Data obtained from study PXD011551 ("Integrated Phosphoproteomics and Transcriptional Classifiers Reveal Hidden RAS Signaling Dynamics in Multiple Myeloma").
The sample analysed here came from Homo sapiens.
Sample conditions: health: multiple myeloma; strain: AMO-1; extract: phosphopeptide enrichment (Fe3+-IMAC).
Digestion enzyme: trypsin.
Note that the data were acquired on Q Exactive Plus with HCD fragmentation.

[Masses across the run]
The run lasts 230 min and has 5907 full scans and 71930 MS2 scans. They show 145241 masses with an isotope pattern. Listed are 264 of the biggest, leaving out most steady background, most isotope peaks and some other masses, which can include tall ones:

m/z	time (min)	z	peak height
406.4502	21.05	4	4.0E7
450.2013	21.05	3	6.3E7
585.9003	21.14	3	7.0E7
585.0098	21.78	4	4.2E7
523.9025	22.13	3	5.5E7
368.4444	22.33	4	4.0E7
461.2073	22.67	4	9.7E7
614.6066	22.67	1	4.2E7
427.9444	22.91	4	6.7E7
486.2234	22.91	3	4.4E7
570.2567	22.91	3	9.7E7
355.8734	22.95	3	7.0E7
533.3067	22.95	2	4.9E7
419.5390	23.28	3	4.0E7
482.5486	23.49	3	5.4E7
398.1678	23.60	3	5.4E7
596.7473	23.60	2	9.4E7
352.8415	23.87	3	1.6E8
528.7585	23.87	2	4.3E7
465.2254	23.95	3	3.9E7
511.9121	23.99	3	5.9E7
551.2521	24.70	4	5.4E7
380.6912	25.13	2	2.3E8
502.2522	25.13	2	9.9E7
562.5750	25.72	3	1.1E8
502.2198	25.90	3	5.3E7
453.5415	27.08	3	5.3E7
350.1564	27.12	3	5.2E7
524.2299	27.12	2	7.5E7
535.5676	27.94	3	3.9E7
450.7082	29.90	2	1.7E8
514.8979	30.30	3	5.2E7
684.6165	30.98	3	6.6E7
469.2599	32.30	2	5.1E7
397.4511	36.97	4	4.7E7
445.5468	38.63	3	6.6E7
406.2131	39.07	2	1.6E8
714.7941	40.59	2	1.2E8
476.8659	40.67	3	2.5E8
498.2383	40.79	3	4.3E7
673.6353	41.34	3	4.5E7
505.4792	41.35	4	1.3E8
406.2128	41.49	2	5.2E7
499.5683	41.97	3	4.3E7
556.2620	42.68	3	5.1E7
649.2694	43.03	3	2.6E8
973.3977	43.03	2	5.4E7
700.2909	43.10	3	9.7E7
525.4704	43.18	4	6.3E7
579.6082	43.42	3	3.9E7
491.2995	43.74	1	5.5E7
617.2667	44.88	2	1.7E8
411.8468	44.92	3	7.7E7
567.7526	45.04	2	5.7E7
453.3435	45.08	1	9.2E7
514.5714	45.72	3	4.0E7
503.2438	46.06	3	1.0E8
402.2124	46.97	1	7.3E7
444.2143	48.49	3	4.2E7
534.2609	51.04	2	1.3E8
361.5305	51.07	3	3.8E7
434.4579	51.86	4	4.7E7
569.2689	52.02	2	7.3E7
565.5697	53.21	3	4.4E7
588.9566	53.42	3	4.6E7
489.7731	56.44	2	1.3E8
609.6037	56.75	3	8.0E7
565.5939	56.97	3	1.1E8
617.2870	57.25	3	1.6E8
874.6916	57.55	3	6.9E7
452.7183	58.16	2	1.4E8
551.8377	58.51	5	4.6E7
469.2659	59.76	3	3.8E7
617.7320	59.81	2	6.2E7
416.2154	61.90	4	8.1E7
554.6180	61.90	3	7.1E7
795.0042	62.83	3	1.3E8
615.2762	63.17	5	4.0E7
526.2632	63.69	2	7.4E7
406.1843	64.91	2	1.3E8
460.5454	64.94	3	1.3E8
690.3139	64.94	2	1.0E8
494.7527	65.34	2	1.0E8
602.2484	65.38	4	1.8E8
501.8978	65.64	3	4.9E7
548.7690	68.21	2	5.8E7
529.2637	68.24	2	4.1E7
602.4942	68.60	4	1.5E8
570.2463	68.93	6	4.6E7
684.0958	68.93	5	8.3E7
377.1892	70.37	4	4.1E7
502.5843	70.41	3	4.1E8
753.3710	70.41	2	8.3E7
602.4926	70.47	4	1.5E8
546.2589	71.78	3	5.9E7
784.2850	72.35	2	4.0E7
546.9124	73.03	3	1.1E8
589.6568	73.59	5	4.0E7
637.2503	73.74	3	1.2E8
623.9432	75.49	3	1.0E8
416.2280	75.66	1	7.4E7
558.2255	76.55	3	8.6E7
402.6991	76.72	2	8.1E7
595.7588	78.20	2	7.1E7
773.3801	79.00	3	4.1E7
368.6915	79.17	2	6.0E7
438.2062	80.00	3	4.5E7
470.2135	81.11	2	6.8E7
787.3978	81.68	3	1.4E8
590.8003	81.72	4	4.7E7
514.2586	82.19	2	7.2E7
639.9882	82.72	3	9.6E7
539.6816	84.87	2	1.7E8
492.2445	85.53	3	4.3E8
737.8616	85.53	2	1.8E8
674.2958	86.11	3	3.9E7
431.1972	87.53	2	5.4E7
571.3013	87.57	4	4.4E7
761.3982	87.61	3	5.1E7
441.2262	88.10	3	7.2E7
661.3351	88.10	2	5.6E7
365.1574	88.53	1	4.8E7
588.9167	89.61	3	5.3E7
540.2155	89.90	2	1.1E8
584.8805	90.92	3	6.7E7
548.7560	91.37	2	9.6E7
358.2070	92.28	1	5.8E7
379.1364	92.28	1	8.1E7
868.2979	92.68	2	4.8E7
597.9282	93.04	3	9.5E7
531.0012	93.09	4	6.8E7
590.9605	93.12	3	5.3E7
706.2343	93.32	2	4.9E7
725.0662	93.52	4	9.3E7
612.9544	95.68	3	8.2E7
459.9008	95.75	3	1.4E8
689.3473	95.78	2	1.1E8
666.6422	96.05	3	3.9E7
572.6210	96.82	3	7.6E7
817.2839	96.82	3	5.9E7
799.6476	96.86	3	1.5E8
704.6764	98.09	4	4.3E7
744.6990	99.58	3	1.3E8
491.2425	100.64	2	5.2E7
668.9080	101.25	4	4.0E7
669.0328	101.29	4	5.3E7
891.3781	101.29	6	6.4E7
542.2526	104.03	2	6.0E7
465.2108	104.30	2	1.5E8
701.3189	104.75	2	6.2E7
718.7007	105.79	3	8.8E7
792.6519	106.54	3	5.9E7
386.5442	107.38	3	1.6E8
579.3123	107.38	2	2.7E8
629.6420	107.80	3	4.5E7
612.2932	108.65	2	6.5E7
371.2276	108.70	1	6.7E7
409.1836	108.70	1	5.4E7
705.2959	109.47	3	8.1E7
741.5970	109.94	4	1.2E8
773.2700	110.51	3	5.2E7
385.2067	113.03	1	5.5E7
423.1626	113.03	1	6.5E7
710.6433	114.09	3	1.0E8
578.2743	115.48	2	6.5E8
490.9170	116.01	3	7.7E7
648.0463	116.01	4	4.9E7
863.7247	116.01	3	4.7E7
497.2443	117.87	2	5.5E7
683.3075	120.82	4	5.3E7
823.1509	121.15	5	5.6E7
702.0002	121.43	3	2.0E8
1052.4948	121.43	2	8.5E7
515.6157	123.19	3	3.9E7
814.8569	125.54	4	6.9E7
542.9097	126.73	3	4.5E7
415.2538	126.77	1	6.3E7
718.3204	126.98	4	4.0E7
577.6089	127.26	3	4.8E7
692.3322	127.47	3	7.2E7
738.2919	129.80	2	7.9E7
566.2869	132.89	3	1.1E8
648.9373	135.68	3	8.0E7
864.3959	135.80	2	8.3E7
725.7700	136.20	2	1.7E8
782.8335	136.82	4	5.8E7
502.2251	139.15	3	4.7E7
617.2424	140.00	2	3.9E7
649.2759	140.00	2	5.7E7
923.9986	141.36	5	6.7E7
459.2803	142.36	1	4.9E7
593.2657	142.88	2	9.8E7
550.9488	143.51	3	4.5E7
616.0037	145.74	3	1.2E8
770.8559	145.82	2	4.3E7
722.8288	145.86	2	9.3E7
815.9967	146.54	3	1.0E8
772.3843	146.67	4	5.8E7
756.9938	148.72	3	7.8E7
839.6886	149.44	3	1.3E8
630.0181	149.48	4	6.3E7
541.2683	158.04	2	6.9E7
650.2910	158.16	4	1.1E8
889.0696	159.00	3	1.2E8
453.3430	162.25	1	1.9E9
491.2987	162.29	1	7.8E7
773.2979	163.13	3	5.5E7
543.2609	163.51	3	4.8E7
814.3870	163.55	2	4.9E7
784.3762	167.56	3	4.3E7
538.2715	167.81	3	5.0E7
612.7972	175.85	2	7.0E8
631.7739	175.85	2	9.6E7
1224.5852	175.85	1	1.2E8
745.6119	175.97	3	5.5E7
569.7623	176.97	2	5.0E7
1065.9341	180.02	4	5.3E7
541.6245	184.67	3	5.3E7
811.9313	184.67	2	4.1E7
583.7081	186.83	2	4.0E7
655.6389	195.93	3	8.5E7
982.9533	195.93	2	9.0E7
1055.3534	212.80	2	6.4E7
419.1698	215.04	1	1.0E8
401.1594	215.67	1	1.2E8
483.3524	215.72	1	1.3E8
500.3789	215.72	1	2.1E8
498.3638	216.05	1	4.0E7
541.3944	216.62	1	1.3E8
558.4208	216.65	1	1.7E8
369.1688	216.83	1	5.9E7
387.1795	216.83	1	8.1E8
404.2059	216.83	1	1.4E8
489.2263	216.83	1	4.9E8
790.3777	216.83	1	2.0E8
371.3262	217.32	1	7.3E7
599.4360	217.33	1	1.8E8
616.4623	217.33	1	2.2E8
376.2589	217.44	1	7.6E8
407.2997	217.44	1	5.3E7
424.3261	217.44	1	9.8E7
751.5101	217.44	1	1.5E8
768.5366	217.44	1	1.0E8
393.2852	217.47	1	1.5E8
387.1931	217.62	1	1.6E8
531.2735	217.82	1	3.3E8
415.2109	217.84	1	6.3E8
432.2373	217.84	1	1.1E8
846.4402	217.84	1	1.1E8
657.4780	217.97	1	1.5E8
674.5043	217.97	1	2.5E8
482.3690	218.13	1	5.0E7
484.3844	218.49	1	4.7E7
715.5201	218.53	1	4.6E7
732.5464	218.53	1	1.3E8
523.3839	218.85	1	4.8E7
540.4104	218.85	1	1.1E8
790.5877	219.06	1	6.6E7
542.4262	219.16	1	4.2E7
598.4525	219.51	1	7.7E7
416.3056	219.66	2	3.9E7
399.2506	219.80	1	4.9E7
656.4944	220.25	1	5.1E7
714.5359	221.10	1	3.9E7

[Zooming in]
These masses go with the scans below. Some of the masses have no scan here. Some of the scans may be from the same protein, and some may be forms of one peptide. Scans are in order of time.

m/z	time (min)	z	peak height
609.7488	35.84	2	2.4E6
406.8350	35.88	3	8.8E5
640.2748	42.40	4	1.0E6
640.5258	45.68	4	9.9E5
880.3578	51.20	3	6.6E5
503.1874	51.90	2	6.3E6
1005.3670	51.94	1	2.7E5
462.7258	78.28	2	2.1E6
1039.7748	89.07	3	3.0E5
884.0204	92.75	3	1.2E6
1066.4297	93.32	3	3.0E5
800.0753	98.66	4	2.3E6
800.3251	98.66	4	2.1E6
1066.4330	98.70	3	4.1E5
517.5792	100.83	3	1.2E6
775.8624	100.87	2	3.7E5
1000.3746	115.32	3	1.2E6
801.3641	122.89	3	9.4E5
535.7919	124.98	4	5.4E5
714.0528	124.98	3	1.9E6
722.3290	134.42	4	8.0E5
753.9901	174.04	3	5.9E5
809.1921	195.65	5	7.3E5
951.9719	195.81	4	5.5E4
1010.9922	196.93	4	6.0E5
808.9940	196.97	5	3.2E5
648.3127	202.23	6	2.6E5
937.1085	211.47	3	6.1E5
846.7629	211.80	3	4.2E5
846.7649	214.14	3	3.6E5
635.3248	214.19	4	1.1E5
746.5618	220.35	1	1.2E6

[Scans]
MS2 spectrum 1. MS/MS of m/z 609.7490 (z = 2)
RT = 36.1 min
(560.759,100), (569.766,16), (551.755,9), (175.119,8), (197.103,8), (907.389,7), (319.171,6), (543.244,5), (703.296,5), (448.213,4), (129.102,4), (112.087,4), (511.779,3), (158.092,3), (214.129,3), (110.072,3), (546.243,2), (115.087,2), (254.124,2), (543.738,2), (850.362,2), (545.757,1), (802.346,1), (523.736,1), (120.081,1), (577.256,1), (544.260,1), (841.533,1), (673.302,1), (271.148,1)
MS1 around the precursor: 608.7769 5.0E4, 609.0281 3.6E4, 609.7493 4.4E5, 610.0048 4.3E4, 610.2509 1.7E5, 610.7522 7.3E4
Labelled peaks: 112.087 = imm. R-NH3, 120.081 = imm. F, 158.092 = y(1)-NH3, 175.119 = y(1), 197.103 = b(2)-NH3, 214.129 = b(2), 254.124 = b(3)-NH3, 271.148 = b(3), 319.171 = y(3), 448.213 = y(4), 544.260 = b(6)-H3PO4, 560.759 = prec-H3PO4++, 577.256 = y(5), 673.302 = b(7)-H3PO4, 703.296 = y(7)-H3PO4, 802.346 = b(8)-H3PO4, 850.362 = y(8)-H3PO4, 907.389 = y(9)-H3PO4
Assignment: GRGFGS(+79.97)EEGSR
Assignment confidence: 99%
Next best: nothing close

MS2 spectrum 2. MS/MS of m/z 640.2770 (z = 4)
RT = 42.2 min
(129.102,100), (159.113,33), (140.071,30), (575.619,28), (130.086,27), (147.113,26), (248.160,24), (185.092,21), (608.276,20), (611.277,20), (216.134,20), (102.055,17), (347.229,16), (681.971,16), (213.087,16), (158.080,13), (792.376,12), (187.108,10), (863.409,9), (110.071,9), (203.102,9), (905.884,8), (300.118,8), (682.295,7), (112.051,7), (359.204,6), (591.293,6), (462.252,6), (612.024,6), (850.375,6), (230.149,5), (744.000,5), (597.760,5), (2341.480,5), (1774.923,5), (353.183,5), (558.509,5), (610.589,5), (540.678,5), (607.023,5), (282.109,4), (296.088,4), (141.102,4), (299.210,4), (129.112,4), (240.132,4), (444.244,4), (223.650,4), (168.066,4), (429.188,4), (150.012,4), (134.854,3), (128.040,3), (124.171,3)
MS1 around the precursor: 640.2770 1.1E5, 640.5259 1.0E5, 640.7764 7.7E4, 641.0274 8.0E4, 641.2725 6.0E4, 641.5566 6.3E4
Labelled peaks: 102.055 = a(1), 110.071 = imm. H, 129.102 = y(1)-H2O, 130.086 = y(1)-NH3, 147.113 = y(1), 203.102 = a(2), 213.087 = b(2)-H2O, 230.149 = y(2)-H2O, 248.160 = y(2), 300.118 = b(3)-H2O, 347.229 = y(3), 444.244 = y(4)-H2O, 462.252 = y(4), 591.293 = y(5), 792.376 = y(7), 850.375 = y(15)-H3PO4++, 863.409 = y(8)
Assignment: ETSVSKEDT(+79.97)DHEEKASNEDVTK
Assignment confidence: 65%
Next best: ETSVS(+79.97)KEDTDHEEKASNEDVTK (prob. 10%); ETS(+79.97)VSKEDTDHEEKASNEDVTK (prob. 5%); ET(+79.97)SVSKEDTDHEEKASNEDVTK (prob. 5%)

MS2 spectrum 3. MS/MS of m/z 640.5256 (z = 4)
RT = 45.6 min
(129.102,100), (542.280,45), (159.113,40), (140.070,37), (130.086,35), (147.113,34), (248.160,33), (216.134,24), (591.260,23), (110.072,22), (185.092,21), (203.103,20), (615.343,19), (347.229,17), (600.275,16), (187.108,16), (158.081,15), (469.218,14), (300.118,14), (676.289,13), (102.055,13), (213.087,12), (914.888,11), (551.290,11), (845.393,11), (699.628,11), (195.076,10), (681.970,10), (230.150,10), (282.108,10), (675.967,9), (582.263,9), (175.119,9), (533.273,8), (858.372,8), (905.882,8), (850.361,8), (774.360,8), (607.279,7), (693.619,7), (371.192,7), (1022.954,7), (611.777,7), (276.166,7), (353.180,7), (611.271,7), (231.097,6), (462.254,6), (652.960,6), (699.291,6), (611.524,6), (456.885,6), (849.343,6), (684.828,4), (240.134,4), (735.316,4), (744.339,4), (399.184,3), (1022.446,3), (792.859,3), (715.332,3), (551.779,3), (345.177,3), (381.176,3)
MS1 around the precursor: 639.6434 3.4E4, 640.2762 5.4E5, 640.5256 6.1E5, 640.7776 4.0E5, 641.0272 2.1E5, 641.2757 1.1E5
Labelled peaks: 102.055 = a(1), 110.072 = imm. H, 129.102 = y(1)-H2O, 130.086 = y(1)-NH3, 147.113 = y(1), 203.103 = a(2), 213.087 = b(2)-H2O, 230.150 = y(2)-H2O, 231.097 = b(2), 248.160 = y(2), 300.118 = b(3)-H2O, 345.177 = int SKE, 347.229 = y(3), 399.184 = b(4)-H2O, 462.254 = y(4), 684.828 = y(12)-H3PO4++, 744.339 = b(7)-NH3, 774.360 = y(7)-H3PO4, 792.859 = y(14)-H3PO4++, 845.393 = y(8)-H3PO4, 914.888 = y(16)-H3PO4++
Assignment: ETSVSKEDTDHEEKAS(+79.97)NEDVTK isolated at M+1
Assignment confidence: 98%
Next best: nothing close

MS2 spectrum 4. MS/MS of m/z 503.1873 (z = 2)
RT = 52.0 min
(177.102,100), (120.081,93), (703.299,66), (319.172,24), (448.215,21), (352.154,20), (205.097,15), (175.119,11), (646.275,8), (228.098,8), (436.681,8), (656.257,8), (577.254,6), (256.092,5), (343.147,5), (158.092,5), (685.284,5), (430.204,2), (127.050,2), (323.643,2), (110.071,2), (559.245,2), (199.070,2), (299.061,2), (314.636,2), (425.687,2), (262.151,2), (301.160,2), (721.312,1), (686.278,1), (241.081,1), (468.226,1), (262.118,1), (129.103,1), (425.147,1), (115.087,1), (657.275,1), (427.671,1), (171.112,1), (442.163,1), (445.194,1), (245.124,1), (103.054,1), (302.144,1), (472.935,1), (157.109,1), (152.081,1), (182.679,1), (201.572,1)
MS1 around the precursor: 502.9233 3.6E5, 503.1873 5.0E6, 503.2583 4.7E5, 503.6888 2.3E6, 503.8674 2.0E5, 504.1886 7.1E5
Compared with scan 1, the neutral mass is about 213.12 Da lighter. The peaks in common include scan 1's y(1), y(3), y(4) and y(5).
Labelled peaks: 120.081 = imm. F, 157.109 = y(1)-H2O, 158.092 = y(1)-NH3, 175.119 = y(1), 177.102 = a(2), 205.097 = b(2), 245.124 = y(2)-NH3, 262.118 = b(3), 262.151 = y(2), 301.160 = y(3)-H2O, 302.144 = y(3)-NH3, 319.172 = y(3), 323.643 = y(6)-H3PO4++, 352.154 = y(7)-H3PO4++, 425.687 = y(8)-H3PO4++, 430.204 = y(4)-H2O, 448.215 = y(4), 559.245 = y(5)-H2O, 577.254 = y(5), 646.275 = y(6)-H3PO4, 703.299 = y(7)-H3PO4
Assignment: GFGS(+79.97)EEGSR
Assignment confidence: 99%
Next best: nothing close

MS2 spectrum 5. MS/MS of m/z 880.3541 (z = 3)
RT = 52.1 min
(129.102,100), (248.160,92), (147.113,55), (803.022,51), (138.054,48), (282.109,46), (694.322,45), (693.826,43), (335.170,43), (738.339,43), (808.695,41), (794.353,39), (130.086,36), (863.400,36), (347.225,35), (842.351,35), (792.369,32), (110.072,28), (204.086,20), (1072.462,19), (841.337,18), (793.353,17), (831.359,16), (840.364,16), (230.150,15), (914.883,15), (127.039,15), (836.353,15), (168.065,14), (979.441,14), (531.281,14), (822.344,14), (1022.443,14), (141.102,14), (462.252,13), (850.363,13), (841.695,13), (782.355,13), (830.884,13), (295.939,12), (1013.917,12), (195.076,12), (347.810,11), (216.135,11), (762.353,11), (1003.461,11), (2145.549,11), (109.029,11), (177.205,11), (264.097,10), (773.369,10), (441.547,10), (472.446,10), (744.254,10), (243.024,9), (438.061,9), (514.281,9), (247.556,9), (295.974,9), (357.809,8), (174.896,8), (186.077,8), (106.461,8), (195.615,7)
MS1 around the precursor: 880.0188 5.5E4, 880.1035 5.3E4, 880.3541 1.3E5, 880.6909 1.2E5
Labelled peaks: 110.072 = imm. H, 129.102 = y(1)-H2O, 130.086 = y(1)-NH3, 147.113 = y(1), 230.150 = y(2)-H2O, 248.160 = y(2), 347.225 = y(3), 462.252 = y(4), 693.826 = y(12)++, 694.322 = y(12)++ isotope, 792.369 = y(7), 841.337 = b(7), 850.363 = y(15)-H3PO4++, 863.400 = y(8), 914.883 = y(16)-H3PO4++, 1022.443 = y(18)-H3PO4++
Assignment: ETS(+79.97)VSKEDT(+79.97)DHEEKASNEDVTK isolated at M+1
Assignment confidence: 35%
Next best: ET(+79.97)SVSKEDT(+79.97)DHEEKASNEDVTK isolated at M+1 (prob. 35%); ETSVS(+79.97)KEDT(+79.97)DHEEKASNEDVTK isolated at M+1 (prob. 10%)

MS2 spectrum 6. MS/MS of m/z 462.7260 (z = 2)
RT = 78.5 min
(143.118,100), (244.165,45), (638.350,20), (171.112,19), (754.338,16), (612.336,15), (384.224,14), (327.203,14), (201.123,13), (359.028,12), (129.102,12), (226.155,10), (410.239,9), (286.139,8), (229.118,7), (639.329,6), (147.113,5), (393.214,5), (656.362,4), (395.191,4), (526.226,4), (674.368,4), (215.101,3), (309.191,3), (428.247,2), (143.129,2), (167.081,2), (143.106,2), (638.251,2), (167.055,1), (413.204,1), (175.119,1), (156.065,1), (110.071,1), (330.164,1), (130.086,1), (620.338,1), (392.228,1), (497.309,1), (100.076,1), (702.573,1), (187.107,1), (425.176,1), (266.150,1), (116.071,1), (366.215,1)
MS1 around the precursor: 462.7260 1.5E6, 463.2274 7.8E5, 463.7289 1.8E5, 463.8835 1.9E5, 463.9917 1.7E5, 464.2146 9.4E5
Labelled peaks: 129.102 = y(1)-H2O, 130.086 = y(1)-NH3, 143.118 = a(2), 147.113 = y(1), 171.112 = b(2), 187.107 = int VD-CO, 201.123 = int DI-CO, 215.101 = int VD, 226.155 = y(2)-H2O, 229.118 = int DI, 244.165 = y(2), 286.139 = b(3), 327.203 = y(3)-H3PO4, 330.164 = int DIT, 425.176 = y(3), 428.247 = y(4)-H3PO4, 526.226 = y(4), 656.362 = y(6)-H3PO4, 754.338 = y(6)
Assignment: AVDITT(+79.97)PK
Assignment confidence: 98%
Next best: nothing close

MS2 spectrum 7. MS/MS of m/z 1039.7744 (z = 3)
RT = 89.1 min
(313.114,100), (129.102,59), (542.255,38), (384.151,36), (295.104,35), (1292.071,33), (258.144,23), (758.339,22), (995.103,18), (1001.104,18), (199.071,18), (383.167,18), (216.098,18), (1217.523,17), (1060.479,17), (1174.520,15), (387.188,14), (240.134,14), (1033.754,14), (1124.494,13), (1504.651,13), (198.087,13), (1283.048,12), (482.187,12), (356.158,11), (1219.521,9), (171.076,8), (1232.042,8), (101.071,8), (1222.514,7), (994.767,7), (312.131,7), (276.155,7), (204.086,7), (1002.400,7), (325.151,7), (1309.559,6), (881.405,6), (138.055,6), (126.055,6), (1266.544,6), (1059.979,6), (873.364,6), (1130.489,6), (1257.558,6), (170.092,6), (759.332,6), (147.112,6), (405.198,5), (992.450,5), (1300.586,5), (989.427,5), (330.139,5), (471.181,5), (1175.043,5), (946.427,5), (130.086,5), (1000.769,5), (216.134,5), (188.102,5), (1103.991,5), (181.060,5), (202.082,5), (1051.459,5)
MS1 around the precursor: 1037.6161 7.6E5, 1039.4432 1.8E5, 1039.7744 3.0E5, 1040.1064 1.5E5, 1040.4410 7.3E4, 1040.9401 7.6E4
Labelled peaks: 101.071 = a(1), 129.102 = y(1)-H2O, 130.086 = y(1)-NH3, 147.112 = y(1), 188.102 = a(2), 198.087 = b(2)-H2O, 199.071 = b(2)-NH3, 202.082 = int SN, 216.098 = b(2), 216.134 = int SK, 258.144 = y(2)-H2O, 276.155 = y(2), 312.131 = b(3)-H2O, 313.114 = b(3)-NH3, 330.139 = b(3), 383.167 = b(4)-H2O, 384.151 = b(4)-NH3, 387.188 = y(3)-H2O, 405.198 = y(3), 471.181 = b(5)-NH3, 542.255 = y(4), 758.339 = y(6), 873.364 = y(7), 881.405 = y(15)++, 1002.400 = y(8), 1033.754 = prec-NH3+++, 1051.459 = y(18)-NH3++, 1059.979 = y(18)++, 1060.479 = y(18)++ isotope, 1124.494 = y(19)++, 1130.489 = y(9), 1217.523 = y(10), 1309.559 = y(23)-H3PO4++, 1504.651 = y(13)
Assignment: QSNASS(+79.97)DVEVEEKETSVSKEDTDHEEK isolated at M+1
Assignment confidence: 95%
Next best: QSNAS(+79.97)SDVEVEEKETSVSKEDTDHEEK isolated at M+1 (prob. 5%)

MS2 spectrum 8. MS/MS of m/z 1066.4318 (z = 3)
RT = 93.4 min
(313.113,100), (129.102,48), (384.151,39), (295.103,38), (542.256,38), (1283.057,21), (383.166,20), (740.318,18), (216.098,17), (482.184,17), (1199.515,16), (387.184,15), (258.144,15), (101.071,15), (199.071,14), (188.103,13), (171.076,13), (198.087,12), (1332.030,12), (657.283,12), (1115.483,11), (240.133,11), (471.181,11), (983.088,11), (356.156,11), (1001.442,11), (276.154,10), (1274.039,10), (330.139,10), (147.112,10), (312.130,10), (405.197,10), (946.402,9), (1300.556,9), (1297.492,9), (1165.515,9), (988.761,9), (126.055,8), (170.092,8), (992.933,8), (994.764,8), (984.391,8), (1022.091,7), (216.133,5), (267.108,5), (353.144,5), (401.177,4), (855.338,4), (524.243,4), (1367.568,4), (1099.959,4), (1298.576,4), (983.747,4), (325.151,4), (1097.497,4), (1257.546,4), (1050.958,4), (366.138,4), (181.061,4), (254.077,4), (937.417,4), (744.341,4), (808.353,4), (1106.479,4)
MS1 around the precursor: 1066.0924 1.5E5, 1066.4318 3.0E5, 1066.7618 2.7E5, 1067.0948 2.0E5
Labelled peaks: 101.071 = a(1), 129.102 = y(1)-H2O, 147.112 = y(1), 188.103 = a(2), 198.087 = b(2)-H2O, 199.071 = b(2)-NH3, 216.098 = b(2), 216.133 = int SK, 258.144 = y(2)-H2O, 267.108 = int HE, 276.154 = y(2), 312.130 = b(3)-H2O, 313.113 = b(3)-NH3, 330.139 = b(3), 383.166 = b(4)-H2O, 384.151 = b(4)-NH3, 387.184 = y(3)-H2O, 401.177 = b(4), 405.197 = y(3), 471.181 = b(5)-NH3, 524.243 = y(4)-H2O, 542.256 = y(4), 657.283 = y(5), 740.318 = y(6)-H3PO4, 808.353 = b(15)-H3PO4++, 855.338 = y(7)-H3PO4, 984.391 = y(8)-H3PO4, 1001.442 = y(17)-H3PO4++, 1099.959 = y(18)++, 1199.515 = y(10)-H3PO4, 1297.492 = y(10), 1298.576 = y(11)-H3PO4
Assignment: QSNASS(+79.97)DVEVEEKETSVSKEDT(+79.97)DHEEK isolated at M+1
Assignment confidence: 85%
Next best: QSNAS(+79.97)SDVEVEEKETSVSKEDT(+79.97)DHEEK isolated at M+1 (prob. 10%)

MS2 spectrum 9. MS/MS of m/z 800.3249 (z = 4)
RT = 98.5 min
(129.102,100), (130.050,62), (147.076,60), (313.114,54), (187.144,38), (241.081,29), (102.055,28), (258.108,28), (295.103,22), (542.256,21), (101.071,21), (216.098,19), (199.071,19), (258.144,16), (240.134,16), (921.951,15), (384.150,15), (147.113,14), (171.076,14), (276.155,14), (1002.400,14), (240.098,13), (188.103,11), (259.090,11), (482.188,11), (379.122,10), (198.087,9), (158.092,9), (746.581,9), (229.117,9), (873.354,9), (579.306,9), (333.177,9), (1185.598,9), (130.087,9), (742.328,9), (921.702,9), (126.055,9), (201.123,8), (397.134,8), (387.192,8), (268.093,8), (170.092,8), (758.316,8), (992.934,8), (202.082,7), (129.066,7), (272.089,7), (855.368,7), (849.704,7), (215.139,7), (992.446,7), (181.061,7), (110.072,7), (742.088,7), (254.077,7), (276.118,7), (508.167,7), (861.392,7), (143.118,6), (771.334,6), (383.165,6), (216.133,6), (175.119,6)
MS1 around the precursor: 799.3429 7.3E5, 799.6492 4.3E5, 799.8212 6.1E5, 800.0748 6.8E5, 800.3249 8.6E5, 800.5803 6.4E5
Labelled peaks: 101.071 = a(1), 102.055 = imm. E, 110.072 = imm. H, 129.102 = y(1)-H2O, 130.087 = y(1)-NH3, 147.113 = y(1), 188.103 = a(2), 198.087 = b(2)-H2O, 199.071 = b(2)-NH3, 216.098 = b(2), 258.144 = y(2)-H2O, 276.155 = y(2), 313.114 = b(3)-NH3, 383.165 = b(4)-H2O, 384.150 = b(4)-NH3, 542.256 = y(4), 873.354 = y(7), 1002.400 = y(8)
Assignment: QSNASS(+79.97)DVEVEEKETSVS(+79.97)KEDTDHEEK isolated at M+2
Assignment confidence: 15%
Next best: QSNASS(+79.97)DVEVEEKETS(+79.97)VSKEDTDHEEK isolated at M+2 (prob. 15%); QSNAS(+79.97)SDVEVEEKETSVS(+79.97)KEDTDHEEK isolated at M+2 (prob. 15%); QSNAS(+79.97)SDVEVEEKETS(+79.97)VSKEDTDHEEK isolated at M+2 (prob. 10%)

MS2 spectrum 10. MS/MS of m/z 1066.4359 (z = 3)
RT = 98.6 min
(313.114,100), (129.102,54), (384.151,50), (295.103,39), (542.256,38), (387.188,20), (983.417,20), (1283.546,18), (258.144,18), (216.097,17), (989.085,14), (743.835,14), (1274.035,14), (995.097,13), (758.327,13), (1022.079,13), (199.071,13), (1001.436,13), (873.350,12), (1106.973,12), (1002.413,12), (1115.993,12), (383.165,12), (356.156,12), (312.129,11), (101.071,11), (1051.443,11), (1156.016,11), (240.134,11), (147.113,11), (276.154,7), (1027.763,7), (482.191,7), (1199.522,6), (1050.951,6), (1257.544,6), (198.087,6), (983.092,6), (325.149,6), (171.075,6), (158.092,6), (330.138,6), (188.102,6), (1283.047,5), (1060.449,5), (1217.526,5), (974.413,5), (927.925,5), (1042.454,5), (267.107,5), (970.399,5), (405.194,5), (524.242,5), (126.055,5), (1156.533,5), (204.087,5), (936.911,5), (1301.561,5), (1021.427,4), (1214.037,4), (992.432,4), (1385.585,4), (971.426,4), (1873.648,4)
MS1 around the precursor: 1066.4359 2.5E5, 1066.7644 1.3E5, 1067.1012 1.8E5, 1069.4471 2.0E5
Labelled peaks: 101.071 = a(1), 129.102 = y(1)-H2O, 147.113 = y(1), 188.102 = a(2), 198.087 = b(2)-H2O, 199.071 = b(2)-NH3, 216.097 = b(2), 258.144 = y(2)-H2O, 267.107 = int HE, 276.154 = y(2), 312.129 = b(3)-H2O, 313.114 = b(3)-NH3, 330.138 = b(3), 383.165 = b(4)-H2O, 384.151 = b(4)-NH3, 387.188 = y(3)-H2O, 405.194 = y(3), 524.242 = y(4)-H2O, 542.256 = y(4), 743.835 = y(13)-H3PO4++, 758.327 = y(6), 873.350 = y(7), 936.911 = y(16)-H3PO4++, 1001.436 = y(17)-H3PO4++, 1002.413 = y(8), 1199.522 = y(10)-H2O, 1214.037 = y(20)++, 1217.526 = y(10)
Assignment: QSNASS(+79.97)DVEVEEKETS(+79.97)VSKEDTDHEEK isolated at M+1
Assignment confidence: 35%
Next best: QSNAS(+79.97)SDVEVEEKETS(+79.97)VSKEDTDHEEK isolated at M+1 (prob. 25%); QSNASS(+79.97)DVEVEEKET(+79.97)SVSKEDTDHEEK isolated at M+1 (prob. 15%); QSNAS(+79.97)SDVEVEEKET(+79.97)SVSKEDTDHEEK isolated at M+1 (prob. 15%)

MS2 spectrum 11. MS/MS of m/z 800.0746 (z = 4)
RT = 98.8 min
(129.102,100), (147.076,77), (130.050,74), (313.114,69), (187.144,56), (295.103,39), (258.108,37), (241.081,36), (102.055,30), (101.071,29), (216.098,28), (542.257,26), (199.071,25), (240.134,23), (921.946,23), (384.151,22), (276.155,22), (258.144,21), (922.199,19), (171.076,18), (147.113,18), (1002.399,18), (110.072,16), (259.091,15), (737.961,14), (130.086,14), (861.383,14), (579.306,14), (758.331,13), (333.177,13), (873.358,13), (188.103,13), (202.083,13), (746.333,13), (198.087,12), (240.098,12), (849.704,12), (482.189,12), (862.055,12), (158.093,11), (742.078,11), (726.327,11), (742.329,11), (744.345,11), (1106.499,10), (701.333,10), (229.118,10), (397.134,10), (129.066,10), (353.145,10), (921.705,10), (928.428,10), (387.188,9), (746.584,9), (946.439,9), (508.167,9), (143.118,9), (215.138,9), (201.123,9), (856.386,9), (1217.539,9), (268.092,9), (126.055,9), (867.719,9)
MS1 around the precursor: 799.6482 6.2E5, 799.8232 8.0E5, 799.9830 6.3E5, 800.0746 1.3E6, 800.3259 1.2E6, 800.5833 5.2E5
Labelled peaks: 101.071 = a(1), 102.055 = imm. E, 110.072 = imm. H, 129.102 = y(1)-H2O, 130.086 = y(1)-NH3, 147.113 = y(1), 188.103 = a(2), 198.087 = b(2)-H2O, 199.071 = b(2)-NH3, 216.098 = b(2), 258.144 = y(2)-H2O, 276.155 = y(2), 313.114 = b(3)-NH3, 384.151 = b(4)-NH3, 387.188 = y(3)-H2O, 542.257 = y(4), 758.331 = y(6), 873.358 = y(7), 1002.399 = y(8)
Assignment: QSNAS(+79.97)SDVEVEEKETS(+79.97)VSKEDTDHEEK isolated at M+1
Assignment confidence: 20%
Next best: QSNAS(+79.97)S(+79.97)DVEVEEKETSVSKEDTDHEEK isolated at M+1 (prob. 15%); QSNASS(+79.97)DVEVEEKETS(+79.97)VSKEDTDHEEK isolated at M+1 (prob. 15%); QSNAS(+79.97)SDVEVEEKET(+79.97)SVSKEDTDHEEK isolated at M+1 (prob. 10%)

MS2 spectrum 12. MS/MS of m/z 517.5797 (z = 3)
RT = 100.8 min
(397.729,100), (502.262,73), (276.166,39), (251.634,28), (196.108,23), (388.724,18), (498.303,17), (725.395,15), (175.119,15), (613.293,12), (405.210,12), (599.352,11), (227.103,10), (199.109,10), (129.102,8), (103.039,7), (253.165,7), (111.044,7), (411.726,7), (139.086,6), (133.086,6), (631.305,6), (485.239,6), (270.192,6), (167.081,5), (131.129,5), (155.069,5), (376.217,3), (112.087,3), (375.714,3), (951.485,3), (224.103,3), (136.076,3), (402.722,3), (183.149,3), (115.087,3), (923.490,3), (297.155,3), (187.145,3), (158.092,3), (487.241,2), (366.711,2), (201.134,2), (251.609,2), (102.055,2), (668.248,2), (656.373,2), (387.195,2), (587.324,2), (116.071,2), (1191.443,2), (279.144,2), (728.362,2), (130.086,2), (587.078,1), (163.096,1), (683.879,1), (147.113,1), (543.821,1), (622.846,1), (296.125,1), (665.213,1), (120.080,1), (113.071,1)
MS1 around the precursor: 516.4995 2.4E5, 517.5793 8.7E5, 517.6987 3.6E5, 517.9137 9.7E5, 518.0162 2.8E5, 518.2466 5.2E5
Labelled peaks: 102.055 = imm. E, 112.087 = imm. R-NH3, 158.092 = y(1)-NH3, 175.119 = y(1), 199.109 = int PE-CO, 227.103 = int PE, 251.634 = y(4)++, 253.165 = b(2)-NH3, 270.192 = b(2), 276.166 = y(2), 387.195 = y(3)-H2O, 405.210 = y(3), 411.726 = b(8)-H3PO4++, 485.239 = y(4)-NH3, 498.303 = b(4), 502.262 = y(4), 599.352 = b(5), 613.293 = y(5)-H2O, 631.305 = y(5), 656.373 = b(6), 725.395 = b(7)-H3PO4, 728.362 = y(6), 951.485 = b(9)-H3PO4
Assignment: LRLDTGS(+79.97)PEPETR
Assignment confidence: 99%
Next best: nothing close

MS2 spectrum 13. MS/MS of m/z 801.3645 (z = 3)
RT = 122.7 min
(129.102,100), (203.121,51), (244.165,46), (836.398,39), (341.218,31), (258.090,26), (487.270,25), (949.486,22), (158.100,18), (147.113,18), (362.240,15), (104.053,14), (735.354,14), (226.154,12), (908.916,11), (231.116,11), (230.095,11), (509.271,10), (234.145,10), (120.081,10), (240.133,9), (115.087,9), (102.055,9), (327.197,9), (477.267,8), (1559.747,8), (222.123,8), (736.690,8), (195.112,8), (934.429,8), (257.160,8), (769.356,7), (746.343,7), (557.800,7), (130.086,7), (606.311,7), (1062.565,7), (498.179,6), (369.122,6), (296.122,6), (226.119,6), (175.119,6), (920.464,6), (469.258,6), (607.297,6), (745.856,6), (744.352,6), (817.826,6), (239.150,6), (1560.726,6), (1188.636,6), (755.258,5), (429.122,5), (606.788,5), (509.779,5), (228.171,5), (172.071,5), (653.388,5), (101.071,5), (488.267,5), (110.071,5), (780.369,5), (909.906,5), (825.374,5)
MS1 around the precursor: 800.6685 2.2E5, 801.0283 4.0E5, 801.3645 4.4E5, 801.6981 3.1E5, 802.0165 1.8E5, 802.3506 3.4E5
Labelled peaks: 101.071 = imm. Q, 102.055 = imm. E, 104.053 = imm. M, 129.102 = y(1)-H2O, 130.086 = y(1)-NH3, 147.113 = y(1), 203.121 = a(2), 231.116 = b(2), 234.145 = y(2), 362.240 = y(3), 469.258 = b(4)-H2O, 477.267 = y(4), 487.270 = b(4), 606.311 = y(5), 735.354 = y(6), 744.352 = b(6), 780.369 = y(14)-H3PO4++, 836.398 = y(7), 908.916 = y(16)-H3PO4++, 949.486 = y(8), 1062.565 = y(9), 1559.747 = y(14)-H3PO4
Assignment: MVKQPC(+57.02)PSES(+79.97)DIITEEDKSK isolated at M+1
Assignment confidence: 50%
Next best: MVKQPC(+57.02)PS(+79.97)ESDIITEEDKSK isolated at M+1 (prob. 45%)

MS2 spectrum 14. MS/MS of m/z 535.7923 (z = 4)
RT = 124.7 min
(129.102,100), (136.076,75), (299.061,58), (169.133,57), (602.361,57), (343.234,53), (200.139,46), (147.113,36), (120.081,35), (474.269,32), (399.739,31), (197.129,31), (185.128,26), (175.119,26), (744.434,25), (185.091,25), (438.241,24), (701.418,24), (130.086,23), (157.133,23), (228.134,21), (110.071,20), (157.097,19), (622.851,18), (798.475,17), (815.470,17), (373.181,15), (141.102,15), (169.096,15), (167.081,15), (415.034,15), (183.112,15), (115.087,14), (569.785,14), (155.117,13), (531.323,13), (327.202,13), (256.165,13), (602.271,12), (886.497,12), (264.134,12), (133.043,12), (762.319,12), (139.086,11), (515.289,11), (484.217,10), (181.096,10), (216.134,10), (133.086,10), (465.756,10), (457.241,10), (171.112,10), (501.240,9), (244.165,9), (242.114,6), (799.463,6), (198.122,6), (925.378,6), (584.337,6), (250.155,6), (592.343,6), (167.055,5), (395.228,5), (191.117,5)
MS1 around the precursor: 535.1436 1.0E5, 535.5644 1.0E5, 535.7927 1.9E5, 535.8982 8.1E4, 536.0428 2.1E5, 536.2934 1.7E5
Labelled peaks: 129.102 = y(1)-H2O, 130.086 = y(1)-NH3, 147.113 = y(1), 157.097 = b(3)++, 198.122 = b(2)-H2O, 216.134 = b(2), 242.114 = int PSG, 343.234 = y(3), 395.228 = int PPLS, 399.739 = y(8)++, 457.241 = b(5), 474.269 = b(10)-H3PO4++, 584.337 = y(6)-H2O, 622.851 = b(13)-H3PO4++, 701.418 = y(7), 798.475 = y(8)
Assignment: KSPSGPVKS(+79.97)PPLSPVGTTPVK
Assignment confidence: 85%
Next best: nothing close

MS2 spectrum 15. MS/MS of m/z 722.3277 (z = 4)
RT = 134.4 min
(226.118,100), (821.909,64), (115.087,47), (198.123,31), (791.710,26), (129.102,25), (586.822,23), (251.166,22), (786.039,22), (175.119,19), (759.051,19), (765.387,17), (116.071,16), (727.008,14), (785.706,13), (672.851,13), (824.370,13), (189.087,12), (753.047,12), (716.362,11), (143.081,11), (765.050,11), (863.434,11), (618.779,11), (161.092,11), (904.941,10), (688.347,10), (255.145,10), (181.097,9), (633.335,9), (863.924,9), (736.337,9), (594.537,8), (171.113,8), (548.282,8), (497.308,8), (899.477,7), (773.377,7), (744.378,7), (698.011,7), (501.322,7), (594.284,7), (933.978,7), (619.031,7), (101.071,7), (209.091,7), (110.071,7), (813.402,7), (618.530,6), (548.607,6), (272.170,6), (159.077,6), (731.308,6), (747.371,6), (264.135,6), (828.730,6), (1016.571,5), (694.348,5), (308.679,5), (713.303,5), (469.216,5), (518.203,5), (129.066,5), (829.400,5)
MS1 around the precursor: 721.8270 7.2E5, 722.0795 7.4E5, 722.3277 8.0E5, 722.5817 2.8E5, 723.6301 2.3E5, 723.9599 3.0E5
Labelled peaks: nothing assigned
Assignment: unassigned

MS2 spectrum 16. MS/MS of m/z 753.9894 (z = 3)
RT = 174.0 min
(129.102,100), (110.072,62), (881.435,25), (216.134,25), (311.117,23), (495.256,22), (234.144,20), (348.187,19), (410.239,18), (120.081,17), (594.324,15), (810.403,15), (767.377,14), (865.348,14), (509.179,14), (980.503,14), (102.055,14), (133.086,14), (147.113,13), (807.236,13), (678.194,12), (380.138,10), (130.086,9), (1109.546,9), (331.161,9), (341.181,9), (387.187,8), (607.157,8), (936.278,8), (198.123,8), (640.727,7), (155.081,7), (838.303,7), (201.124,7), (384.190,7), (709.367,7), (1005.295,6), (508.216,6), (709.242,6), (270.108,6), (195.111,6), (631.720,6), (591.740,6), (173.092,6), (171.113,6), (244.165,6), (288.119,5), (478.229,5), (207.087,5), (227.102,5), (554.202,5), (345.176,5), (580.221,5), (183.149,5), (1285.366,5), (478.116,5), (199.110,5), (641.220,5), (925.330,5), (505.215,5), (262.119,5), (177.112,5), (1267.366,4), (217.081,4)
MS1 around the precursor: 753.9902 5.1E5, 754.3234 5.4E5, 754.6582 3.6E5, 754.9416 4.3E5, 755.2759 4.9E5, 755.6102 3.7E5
Labelled peaks: 102.055 = imm. E, 110.072 = imm. H, 120.081 = imm. F, 129.102 = y(1)-H2O, 130.086 = y(1)-NH3, 147.113 = y(1), 155.081 = int AT-H2O, 171.113 = int VA, 173.092 = int AT, 216.134 = y(2)-H2O, 217.081 = int ES, 234.144 = y(2), 262.119 = int FN, 270.108 = int ATD-H2O, 288.119 = int ATD, 311.117 = b(2), 331.161 = y(3)-NH3, 345.176 = int ESK, 348.187 = y(3), 380.138 = b(3)-H3PO4, 387.187 = int VATD, 478.116 = b(3), 478.229 = y(4)-NH3, 495.256 = y(4), 509.179 = b(4)-H3PO4, 580.221 = b(5)-H3PO4, 591.740 = b(10)-H3PO4++, 594.324 = y(5), 607.157 = b(4), 631.720 = b(10)-H2O++, 640.727 = b(10)++, 678.194 = b(5), 807.236 = b(6), 810.403 = y(7), 838.303 = b(7)-H3PO4, 881.435 = y(8), 925.330 = b(8)-H3PO4, 936.278 = b(7), 980.503 = y(9), 1005.295 = b(8)-H2O, 1109.546 = y(10)
Assignment: (+42.01)-MHS(+79.97)EAEESKEVATDVFNSK
Assignment confidence: 99%
Next best: nothing close

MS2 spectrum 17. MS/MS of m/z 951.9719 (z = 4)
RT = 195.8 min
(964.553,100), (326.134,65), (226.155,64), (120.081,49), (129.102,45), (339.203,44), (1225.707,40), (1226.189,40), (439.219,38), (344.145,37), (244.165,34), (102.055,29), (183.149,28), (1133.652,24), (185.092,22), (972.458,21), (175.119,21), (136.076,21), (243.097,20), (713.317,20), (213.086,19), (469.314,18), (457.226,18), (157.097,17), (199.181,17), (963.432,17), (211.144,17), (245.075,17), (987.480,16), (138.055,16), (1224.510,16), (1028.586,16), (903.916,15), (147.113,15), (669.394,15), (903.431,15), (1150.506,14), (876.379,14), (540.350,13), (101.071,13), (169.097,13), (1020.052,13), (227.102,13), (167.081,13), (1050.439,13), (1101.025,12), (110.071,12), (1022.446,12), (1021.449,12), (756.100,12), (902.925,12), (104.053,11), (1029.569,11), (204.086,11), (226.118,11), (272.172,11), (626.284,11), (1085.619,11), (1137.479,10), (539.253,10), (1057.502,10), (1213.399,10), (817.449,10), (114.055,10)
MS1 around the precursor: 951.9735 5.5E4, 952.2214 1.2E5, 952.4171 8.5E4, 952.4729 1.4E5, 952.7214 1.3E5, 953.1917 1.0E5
Labelled peaks: 101.071 = imm. Q, 102.055 = imm. E, 129.102 = y(1)-H2O, 147.113 = y(1), 199.181 = a(2), 226.155 = y(2)-H2O, 244.165 = y(2), 339.203 = int PLQ, 469.314 = y(4), 540.350 = y(5), 669.394 = y(6), 756.100 = y(21)+++, 964.553 = y(18)++, 1020.052 = y(19)-NH3++, 1028.586 = y(19)++, 1133.652 = y(21)++, 1213.399 = b(10), 1225.707 = y(23)++
Assignment: LLEDS(+79.97)DSEDEAAPSPLQPALRPNPTAILDEAPKPK
Assignment confidence: 40%
Next best: LLEDSDS(+79.97)EDEAAPSPLQPALRPNPTAILDEAPKPK (prob. 35%); LLEDSDSEDEAAPS(+79.97)PLQPALRPNPTAILDEAPKPK (prob. 10%)

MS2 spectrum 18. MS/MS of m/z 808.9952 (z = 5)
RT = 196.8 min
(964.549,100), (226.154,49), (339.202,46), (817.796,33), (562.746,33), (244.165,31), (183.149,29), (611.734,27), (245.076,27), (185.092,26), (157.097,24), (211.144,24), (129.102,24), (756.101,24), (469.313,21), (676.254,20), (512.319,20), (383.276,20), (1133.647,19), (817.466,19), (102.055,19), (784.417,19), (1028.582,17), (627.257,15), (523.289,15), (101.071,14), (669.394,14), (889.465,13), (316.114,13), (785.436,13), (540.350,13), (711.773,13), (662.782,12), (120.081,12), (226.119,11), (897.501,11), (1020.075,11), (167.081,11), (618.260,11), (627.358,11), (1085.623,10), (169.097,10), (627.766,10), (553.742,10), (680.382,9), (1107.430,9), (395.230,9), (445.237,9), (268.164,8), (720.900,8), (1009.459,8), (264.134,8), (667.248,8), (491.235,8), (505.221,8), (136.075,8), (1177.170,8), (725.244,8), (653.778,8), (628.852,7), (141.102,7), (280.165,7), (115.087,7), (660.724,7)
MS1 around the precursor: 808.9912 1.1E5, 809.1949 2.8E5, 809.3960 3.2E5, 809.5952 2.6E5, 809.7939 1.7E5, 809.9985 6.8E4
Labelled peaks: 101.071 = imm. Q, 102.055 = imm. E, 129.102 = y(1)-H2O, 141.102 = int AP-CO, 157.097 = int PS-CO, 167.081 = int PS-H2O, 169.097 = int AP, 183.149 = int PL-CO, 185.092 = int PS, 211.144 = int PL, 226.119 = int QP, 226.154 = y(2)-H2O, 244.165 = y(2), 245.076 = int ED, 316.114 = int DEA, 339.202 = int PLQ, 383.276 = b(3), 395.230 = int PSPL, 469.313 = y(4), 512.319 = b(4), 523.289 = int PSPLQ, 540.350 = y(5), 611.734 = b(10)-H3PO4++, 660.724 = b(10)++, 669.394 = y(6), 676.254 = b(11)-H3PO4++, 711.773 = b(12)-H3PO4++, 725.244 = b(11)++, 756.101 = y(21)+++, 784.417 = y(7), 817.466 = y(23)+++, 817.796 = y(23)+++ isotope, 897.501 = y(8), 964.549 = y(18)++, 1020.075 = y(19)-NH3++, 1028.582 = y(19)++, 1107.430 = b(9)-H3PO4, 1133.647 = y(21)++, 1177.170 = y(22)++
Assignment: RLLEDS(+79.97)DS(+79.97)EDEAAPSPLQPALRPNPTAILDEAPKPK
Assignment confidence: 99%
Next best: nothing close

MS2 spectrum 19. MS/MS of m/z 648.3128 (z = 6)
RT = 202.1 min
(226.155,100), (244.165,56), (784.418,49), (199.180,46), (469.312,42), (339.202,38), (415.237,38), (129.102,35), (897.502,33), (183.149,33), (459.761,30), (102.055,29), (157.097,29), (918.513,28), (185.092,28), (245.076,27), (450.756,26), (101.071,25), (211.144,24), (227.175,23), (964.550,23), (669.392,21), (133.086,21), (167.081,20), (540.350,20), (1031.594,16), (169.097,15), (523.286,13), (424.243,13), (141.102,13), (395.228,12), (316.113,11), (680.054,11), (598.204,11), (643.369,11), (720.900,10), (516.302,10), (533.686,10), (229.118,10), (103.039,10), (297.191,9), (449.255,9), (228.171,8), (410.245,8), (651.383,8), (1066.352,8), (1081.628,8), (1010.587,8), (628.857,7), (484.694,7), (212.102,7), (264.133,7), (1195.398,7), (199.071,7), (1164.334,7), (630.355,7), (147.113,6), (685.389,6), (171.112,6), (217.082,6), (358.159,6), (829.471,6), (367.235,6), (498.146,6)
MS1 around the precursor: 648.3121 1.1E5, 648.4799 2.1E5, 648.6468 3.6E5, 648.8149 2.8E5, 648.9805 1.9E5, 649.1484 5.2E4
Relative to scan 18, the neutral mass is about 156.11 Da lighter. Recurring here: that scan's y(2), y(4), y(5), y(6), y(7), y(8) and y(18)++. Moved by the same mass: that scan's b(3) to 227.175 (b(2) here).
Labelled peaks: 101.071 = imm. Q, 102.055 = imm. E, 129.102 = y(1)-H2O, 147.113 = y(1), 199.180 = a(2), 226.155 = y(2)-H2O, 227.175 = b(2), 244.165 = y(2), 297.191 = int APK, 316.113 = int DEA, 339.202 = int PLQ, 358.159 = int LED, 395.228 = int PSPL, 449.255 = y(8)++, 469.312 = y(4), 523.286 = int PSPLQ, 540.350 = y(5), 643.369 = y(18)+++, 651.383 = y(6)-H2O, 669.392 = y(6), 784.418 = y(7), 897.502 = y(8), 964.550 = y(18)++, 1010.587 = y(9), 1066.352 = b(9)-H3PO4, 1081.628 = y(10), 1164.334 = b(9), 1195.398 = b(10)-H3PO4
Assignment: LLEDS(+79.97)DS(+79.97)EDEAAPSPLQPALRPNPTAILDEAPKPK
Assignment confidence: 65%
Next best: LLEDS(+79.97)DSEDEAAPS(+79.97)PLQPALRPNPTAILDEAPKPK (prob. 15%); LLEDSDS(+79.97)EDEAAPS(+79.97)PLQPALRPNPTAILDEAPKPK (prob. 10%)

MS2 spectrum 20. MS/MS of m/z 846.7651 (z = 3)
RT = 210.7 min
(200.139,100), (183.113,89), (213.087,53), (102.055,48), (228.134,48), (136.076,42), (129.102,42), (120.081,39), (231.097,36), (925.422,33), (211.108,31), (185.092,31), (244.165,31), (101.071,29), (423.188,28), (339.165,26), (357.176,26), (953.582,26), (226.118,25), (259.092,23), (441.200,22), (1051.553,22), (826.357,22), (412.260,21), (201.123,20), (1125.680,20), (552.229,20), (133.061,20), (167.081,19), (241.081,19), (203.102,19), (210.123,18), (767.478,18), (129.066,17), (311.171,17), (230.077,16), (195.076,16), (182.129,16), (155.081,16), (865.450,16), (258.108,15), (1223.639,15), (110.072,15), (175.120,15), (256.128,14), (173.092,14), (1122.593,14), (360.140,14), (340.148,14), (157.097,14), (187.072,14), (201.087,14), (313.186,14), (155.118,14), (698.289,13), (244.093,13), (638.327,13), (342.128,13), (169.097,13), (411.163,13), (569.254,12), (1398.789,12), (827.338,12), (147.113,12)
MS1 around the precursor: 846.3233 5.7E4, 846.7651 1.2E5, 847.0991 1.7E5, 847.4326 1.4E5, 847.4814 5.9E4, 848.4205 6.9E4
Labelled peaks: 101.071 = a(1), 102.055 = imm. E, 129.066 = int AG, 129.102 = y(1)-H2O, 147.113 = y(1), 155.081 = int TA-H2O, 157.097 = y(3)-H3PO4++, 173.092 = int TA, 183.113 = int VT-H2O, 185.092 = int TT-H2O, 200.139 = a(2), 201.087 = int EA, 201.123 = int VT, 203.102 = int TT, 210.123 = b(2)-H2O, 211.108 = b(2)-NH3, 213.087 = int ET-H2O, 228.134 = b(2), 231.097 = int ET, 241.081 = int EE-H2O, 244.165 = y(2), 258.108 = int EAG, 259.092 = int EE, 313.186 = y(3)-H3PO4, 339.165 = b(3)-H2O, 340.148 = b(3)-NH3, 342.128 = int ETE-H2O, 357.176 = b(3), 360.140 = int ETE, 411.163 = y(3), 412.260 = y(4)-H3PO4, 441.200 = b(4)-NH3, 569.254 = b(5)-H2O, 638.327 = y(5), 767.478 = y(7)-H3PO4, 826.357 = b(8)-H2O, 827.338 = b(8)-NH3, 865.450 = y(7), 925.422 = b(9)-H2O, 953.582 = y(9)-H3PO4, 1051.553 = y(9), 1122.593 = y(10), 1223.639 = y(11), 1398.789 = y(14)-H3PO4
Assignment: QVETEEAGVVTTATASVNLKVS(+79.97)PK
Assignment confidence: 99%
Next best: nothing close

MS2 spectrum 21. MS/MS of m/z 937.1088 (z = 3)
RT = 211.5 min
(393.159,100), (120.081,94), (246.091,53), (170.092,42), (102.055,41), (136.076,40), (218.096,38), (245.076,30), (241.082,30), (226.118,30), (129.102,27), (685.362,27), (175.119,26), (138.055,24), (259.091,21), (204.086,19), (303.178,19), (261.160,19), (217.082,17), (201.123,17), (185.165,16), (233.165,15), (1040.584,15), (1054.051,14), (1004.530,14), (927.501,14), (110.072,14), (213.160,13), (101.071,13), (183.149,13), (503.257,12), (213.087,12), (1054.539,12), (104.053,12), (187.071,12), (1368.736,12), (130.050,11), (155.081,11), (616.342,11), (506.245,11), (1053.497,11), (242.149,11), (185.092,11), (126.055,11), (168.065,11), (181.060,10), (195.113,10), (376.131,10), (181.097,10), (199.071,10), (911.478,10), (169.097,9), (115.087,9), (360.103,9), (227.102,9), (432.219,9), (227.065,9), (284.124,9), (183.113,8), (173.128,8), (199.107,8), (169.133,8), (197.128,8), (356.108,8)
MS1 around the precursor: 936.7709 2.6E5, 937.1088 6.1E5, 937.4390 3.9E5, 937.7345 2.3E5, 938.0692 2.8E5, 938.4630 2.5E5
Labelled peaks: 101.071 = imm. Q, 102.055 = imm. E, 104.053 = imm. M, 120.081 = imm. F, 175.119 = y(1), 218.096 = a(2), 246.091 = b(2), 303.178 = y(2), 376.131 = b(3)-NH3, 393.159 = b(3), 432.219 = y(3), 503.257 = y(4), 506.245 = b(4), 616.342 = y(5), 685.362 = y(6)-H3PO4, 927.501 = y(8)-H3PO4, 1040.584 = y(9)-H3PO4
Assignment: NMFLVGEGDSVIT(+79.97)QVLNKS(+79.97)LAEQR isolated at M+1
Assignment confidence: 65%
Next best: NMFLVGEGDS(+79.97)VITQVLNKS(+79.97)LAEQR isolated at M+1 (prob. 30%)

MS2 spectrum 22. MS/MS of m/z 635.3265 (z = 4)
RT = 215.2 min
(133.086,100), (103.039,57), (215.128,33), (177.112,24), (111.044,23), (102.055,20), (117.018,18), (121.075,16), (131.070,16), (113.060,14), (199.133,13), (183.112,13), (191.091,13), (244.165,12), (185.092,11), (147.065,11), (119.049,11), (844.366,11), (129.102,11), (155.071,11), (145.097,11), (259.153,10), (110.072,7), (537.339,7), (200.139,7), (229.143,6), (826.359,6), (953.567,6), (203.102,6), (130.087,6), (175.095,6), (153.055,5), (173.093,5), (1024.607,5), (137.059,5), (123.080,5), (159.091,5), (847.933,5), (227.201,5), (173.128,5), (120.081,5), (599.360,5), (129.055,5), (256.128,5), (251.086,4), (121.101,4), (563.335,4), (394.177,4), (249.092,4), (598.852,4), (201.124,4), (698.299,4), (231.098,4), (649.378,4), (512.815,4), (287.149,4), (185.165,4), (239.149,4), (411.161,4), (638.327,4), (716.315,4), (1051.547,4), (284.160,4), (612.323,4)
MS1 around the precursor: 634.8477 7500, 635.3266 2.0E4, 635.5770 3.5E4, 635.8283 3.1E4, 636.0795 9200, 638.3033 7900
The same neutral mass as scan 20, at another charge, but 4 min later. Recurring here: that scan's y(2), y(3), y(5) and y(9).
Labelled peaks: 102.055 = imm. E, 129.102 = y(1)-H2O, 130.087 = y(1)-NH3, 200.139 = a(2), 244.165 = y(2), 411.161 = y(3), 512.815 = y(10)-H3PO4++, 563.335 = y(11)-H3PO4++, 598.852 = y(12)-H3PO4++, 612.323 = y(11)++, 638.327 = y(5), 649.378 = y(13)-H3PO4++, 698.299 = b(6)-H2O, 716.315 = b(6), 826.359 = b(8)-H2O, 844.366 = b(8), 953.567 = y(9)-H3PO4, 1024.607 = y(10)-H3PO4, 1051.547 = y(9)
Assignment: QVETEEAGVVTTATASVNLKVS(+79.97)PK
Assignment confidence: 90%
Next best: nothing close

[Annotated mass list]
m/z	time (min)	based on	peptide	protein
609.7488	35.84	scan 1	GRGFGS(+79.97)EEGSR	RBM8A
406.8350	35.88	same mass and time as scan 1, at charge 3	GRGFGS(+79.97)EEGSR	RBM8A
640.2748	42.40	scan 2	ETSVSKEDT(+79.97)DHEEKASNEDVTK (site uncertain)	PSIP1
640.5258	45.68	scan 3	ETSVSKEDTDHEEKAS(+79.97)NEDVTK isolated at M+1	PSIP1
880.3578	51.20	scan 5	ETS(+79.97)VSKEDT(+79.97)DHEEKASNEDVTK isolated at M+1 (only a guess)	PSIP1, if the peptide is right
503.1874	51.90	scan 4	GFGS(+79.97)EEGSR	RBM8A
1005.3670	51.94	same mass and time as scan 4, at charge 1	GFGS(+79.97)EEGSR	RBM8A
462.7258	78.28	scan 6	AVDITT(+79.97)PK	PSIP1
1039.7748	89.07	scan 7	QSNASS(+79.97)DVEVEEKETSVSKEDTDHEEK isolated at M+1 (site uncertain)	PSIP1
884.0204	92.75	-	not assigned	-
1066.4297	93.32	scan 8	QSNASS(+79.97)DVEVEEKETSVSKEDT(+79.97)DHEEK isolated at M+1 (site uncertain)	PSIP1
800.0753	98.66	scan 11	QSNAS(+79.97)SDVEVEEKETS(+79.97)VSKEDTDHEEK isolated at M+1 (only a guess)	PSIP1, if the peptide is right
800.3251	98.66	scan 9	QSNASS(+79.97)DVEVEEKETSVS(+79.97)KEDTDHEEK isolated at M+2 (only a guess)	PSIP1, if the peptide is right
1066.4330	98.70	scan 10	QSNASS(+79.97)DVEVEEKETS(+79.97)VSKEDTDHEEK isolated at M+1 (site uncertain)	PSIP1
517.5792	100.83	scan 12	LRLDTGS(+79.97)PEPETR	ICE1
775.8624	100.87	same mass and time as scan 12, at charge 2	LRLDTGS(+79.97)PEPETR	ICE1
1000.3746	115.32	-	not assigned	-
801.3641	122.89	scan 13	MVKQPC(+57.02)PSES(+79.97)DIITEEDKSK isolated at M+1 (site uncertain)	PSIP1
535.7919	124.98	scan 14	KSPSGPVKS(+79.97)PPLSPVGTTPVK	C2orf49
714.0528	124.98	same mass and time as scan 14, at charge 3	KSPSGPVKS(+79.97)PPLSPVGTTPVK	C2orf49
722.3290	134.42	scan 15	not assigned	-
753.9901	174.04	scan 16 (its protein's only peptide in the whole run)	(+42.01)-MHS(+79.97)EAEESKEVATDVFNSK	TNFAIP8 (rests on one peptide)
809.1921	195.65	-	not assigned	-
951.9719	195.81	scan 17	LLEDS(+79.97)DSEDEAAPSPLQPALRPNPTAILDEAPKPK (site uncertain)	YJU2
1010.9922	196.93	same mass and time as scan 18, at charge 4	RLLEDS(+79.97)DS(+79.97)EDEAAPSPLQPALRPNPTAILDEAPKPK	YJU2
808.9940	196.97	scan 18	RLLEDS(+79.97)DS(+79.97)EDEAAPSPLQPALRPNPTAILDEAPKPK	YJU2
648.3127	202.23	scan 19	LLEDS(+79.97)DS(+79.97)EDEAAPSPLQPALRPNPTAILDEAPKPK (site uncertain)	YJU2
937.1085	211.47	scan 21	NMFLVGEGDSVIT(+79.97)QVLNKS(+79.97)LAEQR isolated at M+1 (site uncertain)	PSIP1
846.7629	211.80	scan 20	QVETEEAGVVTTATASVNLKVS(+79.97)PK	PSIP1
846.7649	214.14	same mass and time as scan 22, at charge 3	QVETEEAGVVTTATASVNLKVS(+79.97)PK	PSIP1
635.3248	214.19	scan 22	QVETEEAGVVTTATASVNLKVS(+79.97)PK	PSIP1
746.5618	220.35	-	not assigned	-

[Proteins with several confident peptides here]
- Scans 1 and 4: 2 peptides of RNA-binding protein 8A (RBM8A, Q9Y5S9). These scans cover residues 37-47 of its 174 residues.
- Scans 2, 3, 6, 7, 8, 10, 13, 20, 21 and 22: 6 peptides of PC4 and SFRS1-interacting protein (PSIP1, O75475). These scans cover residues 101-143, 156-179, 199-218 and 425-448 of its 530 residues. Scans 5, 9 and 11 may belong here too.
- Scans 17, 18 and 19: 2 peptides of Splicing factor YJU2 (YJU2, Q9BW85). These scans cover residues 206-241 of its 323 residues.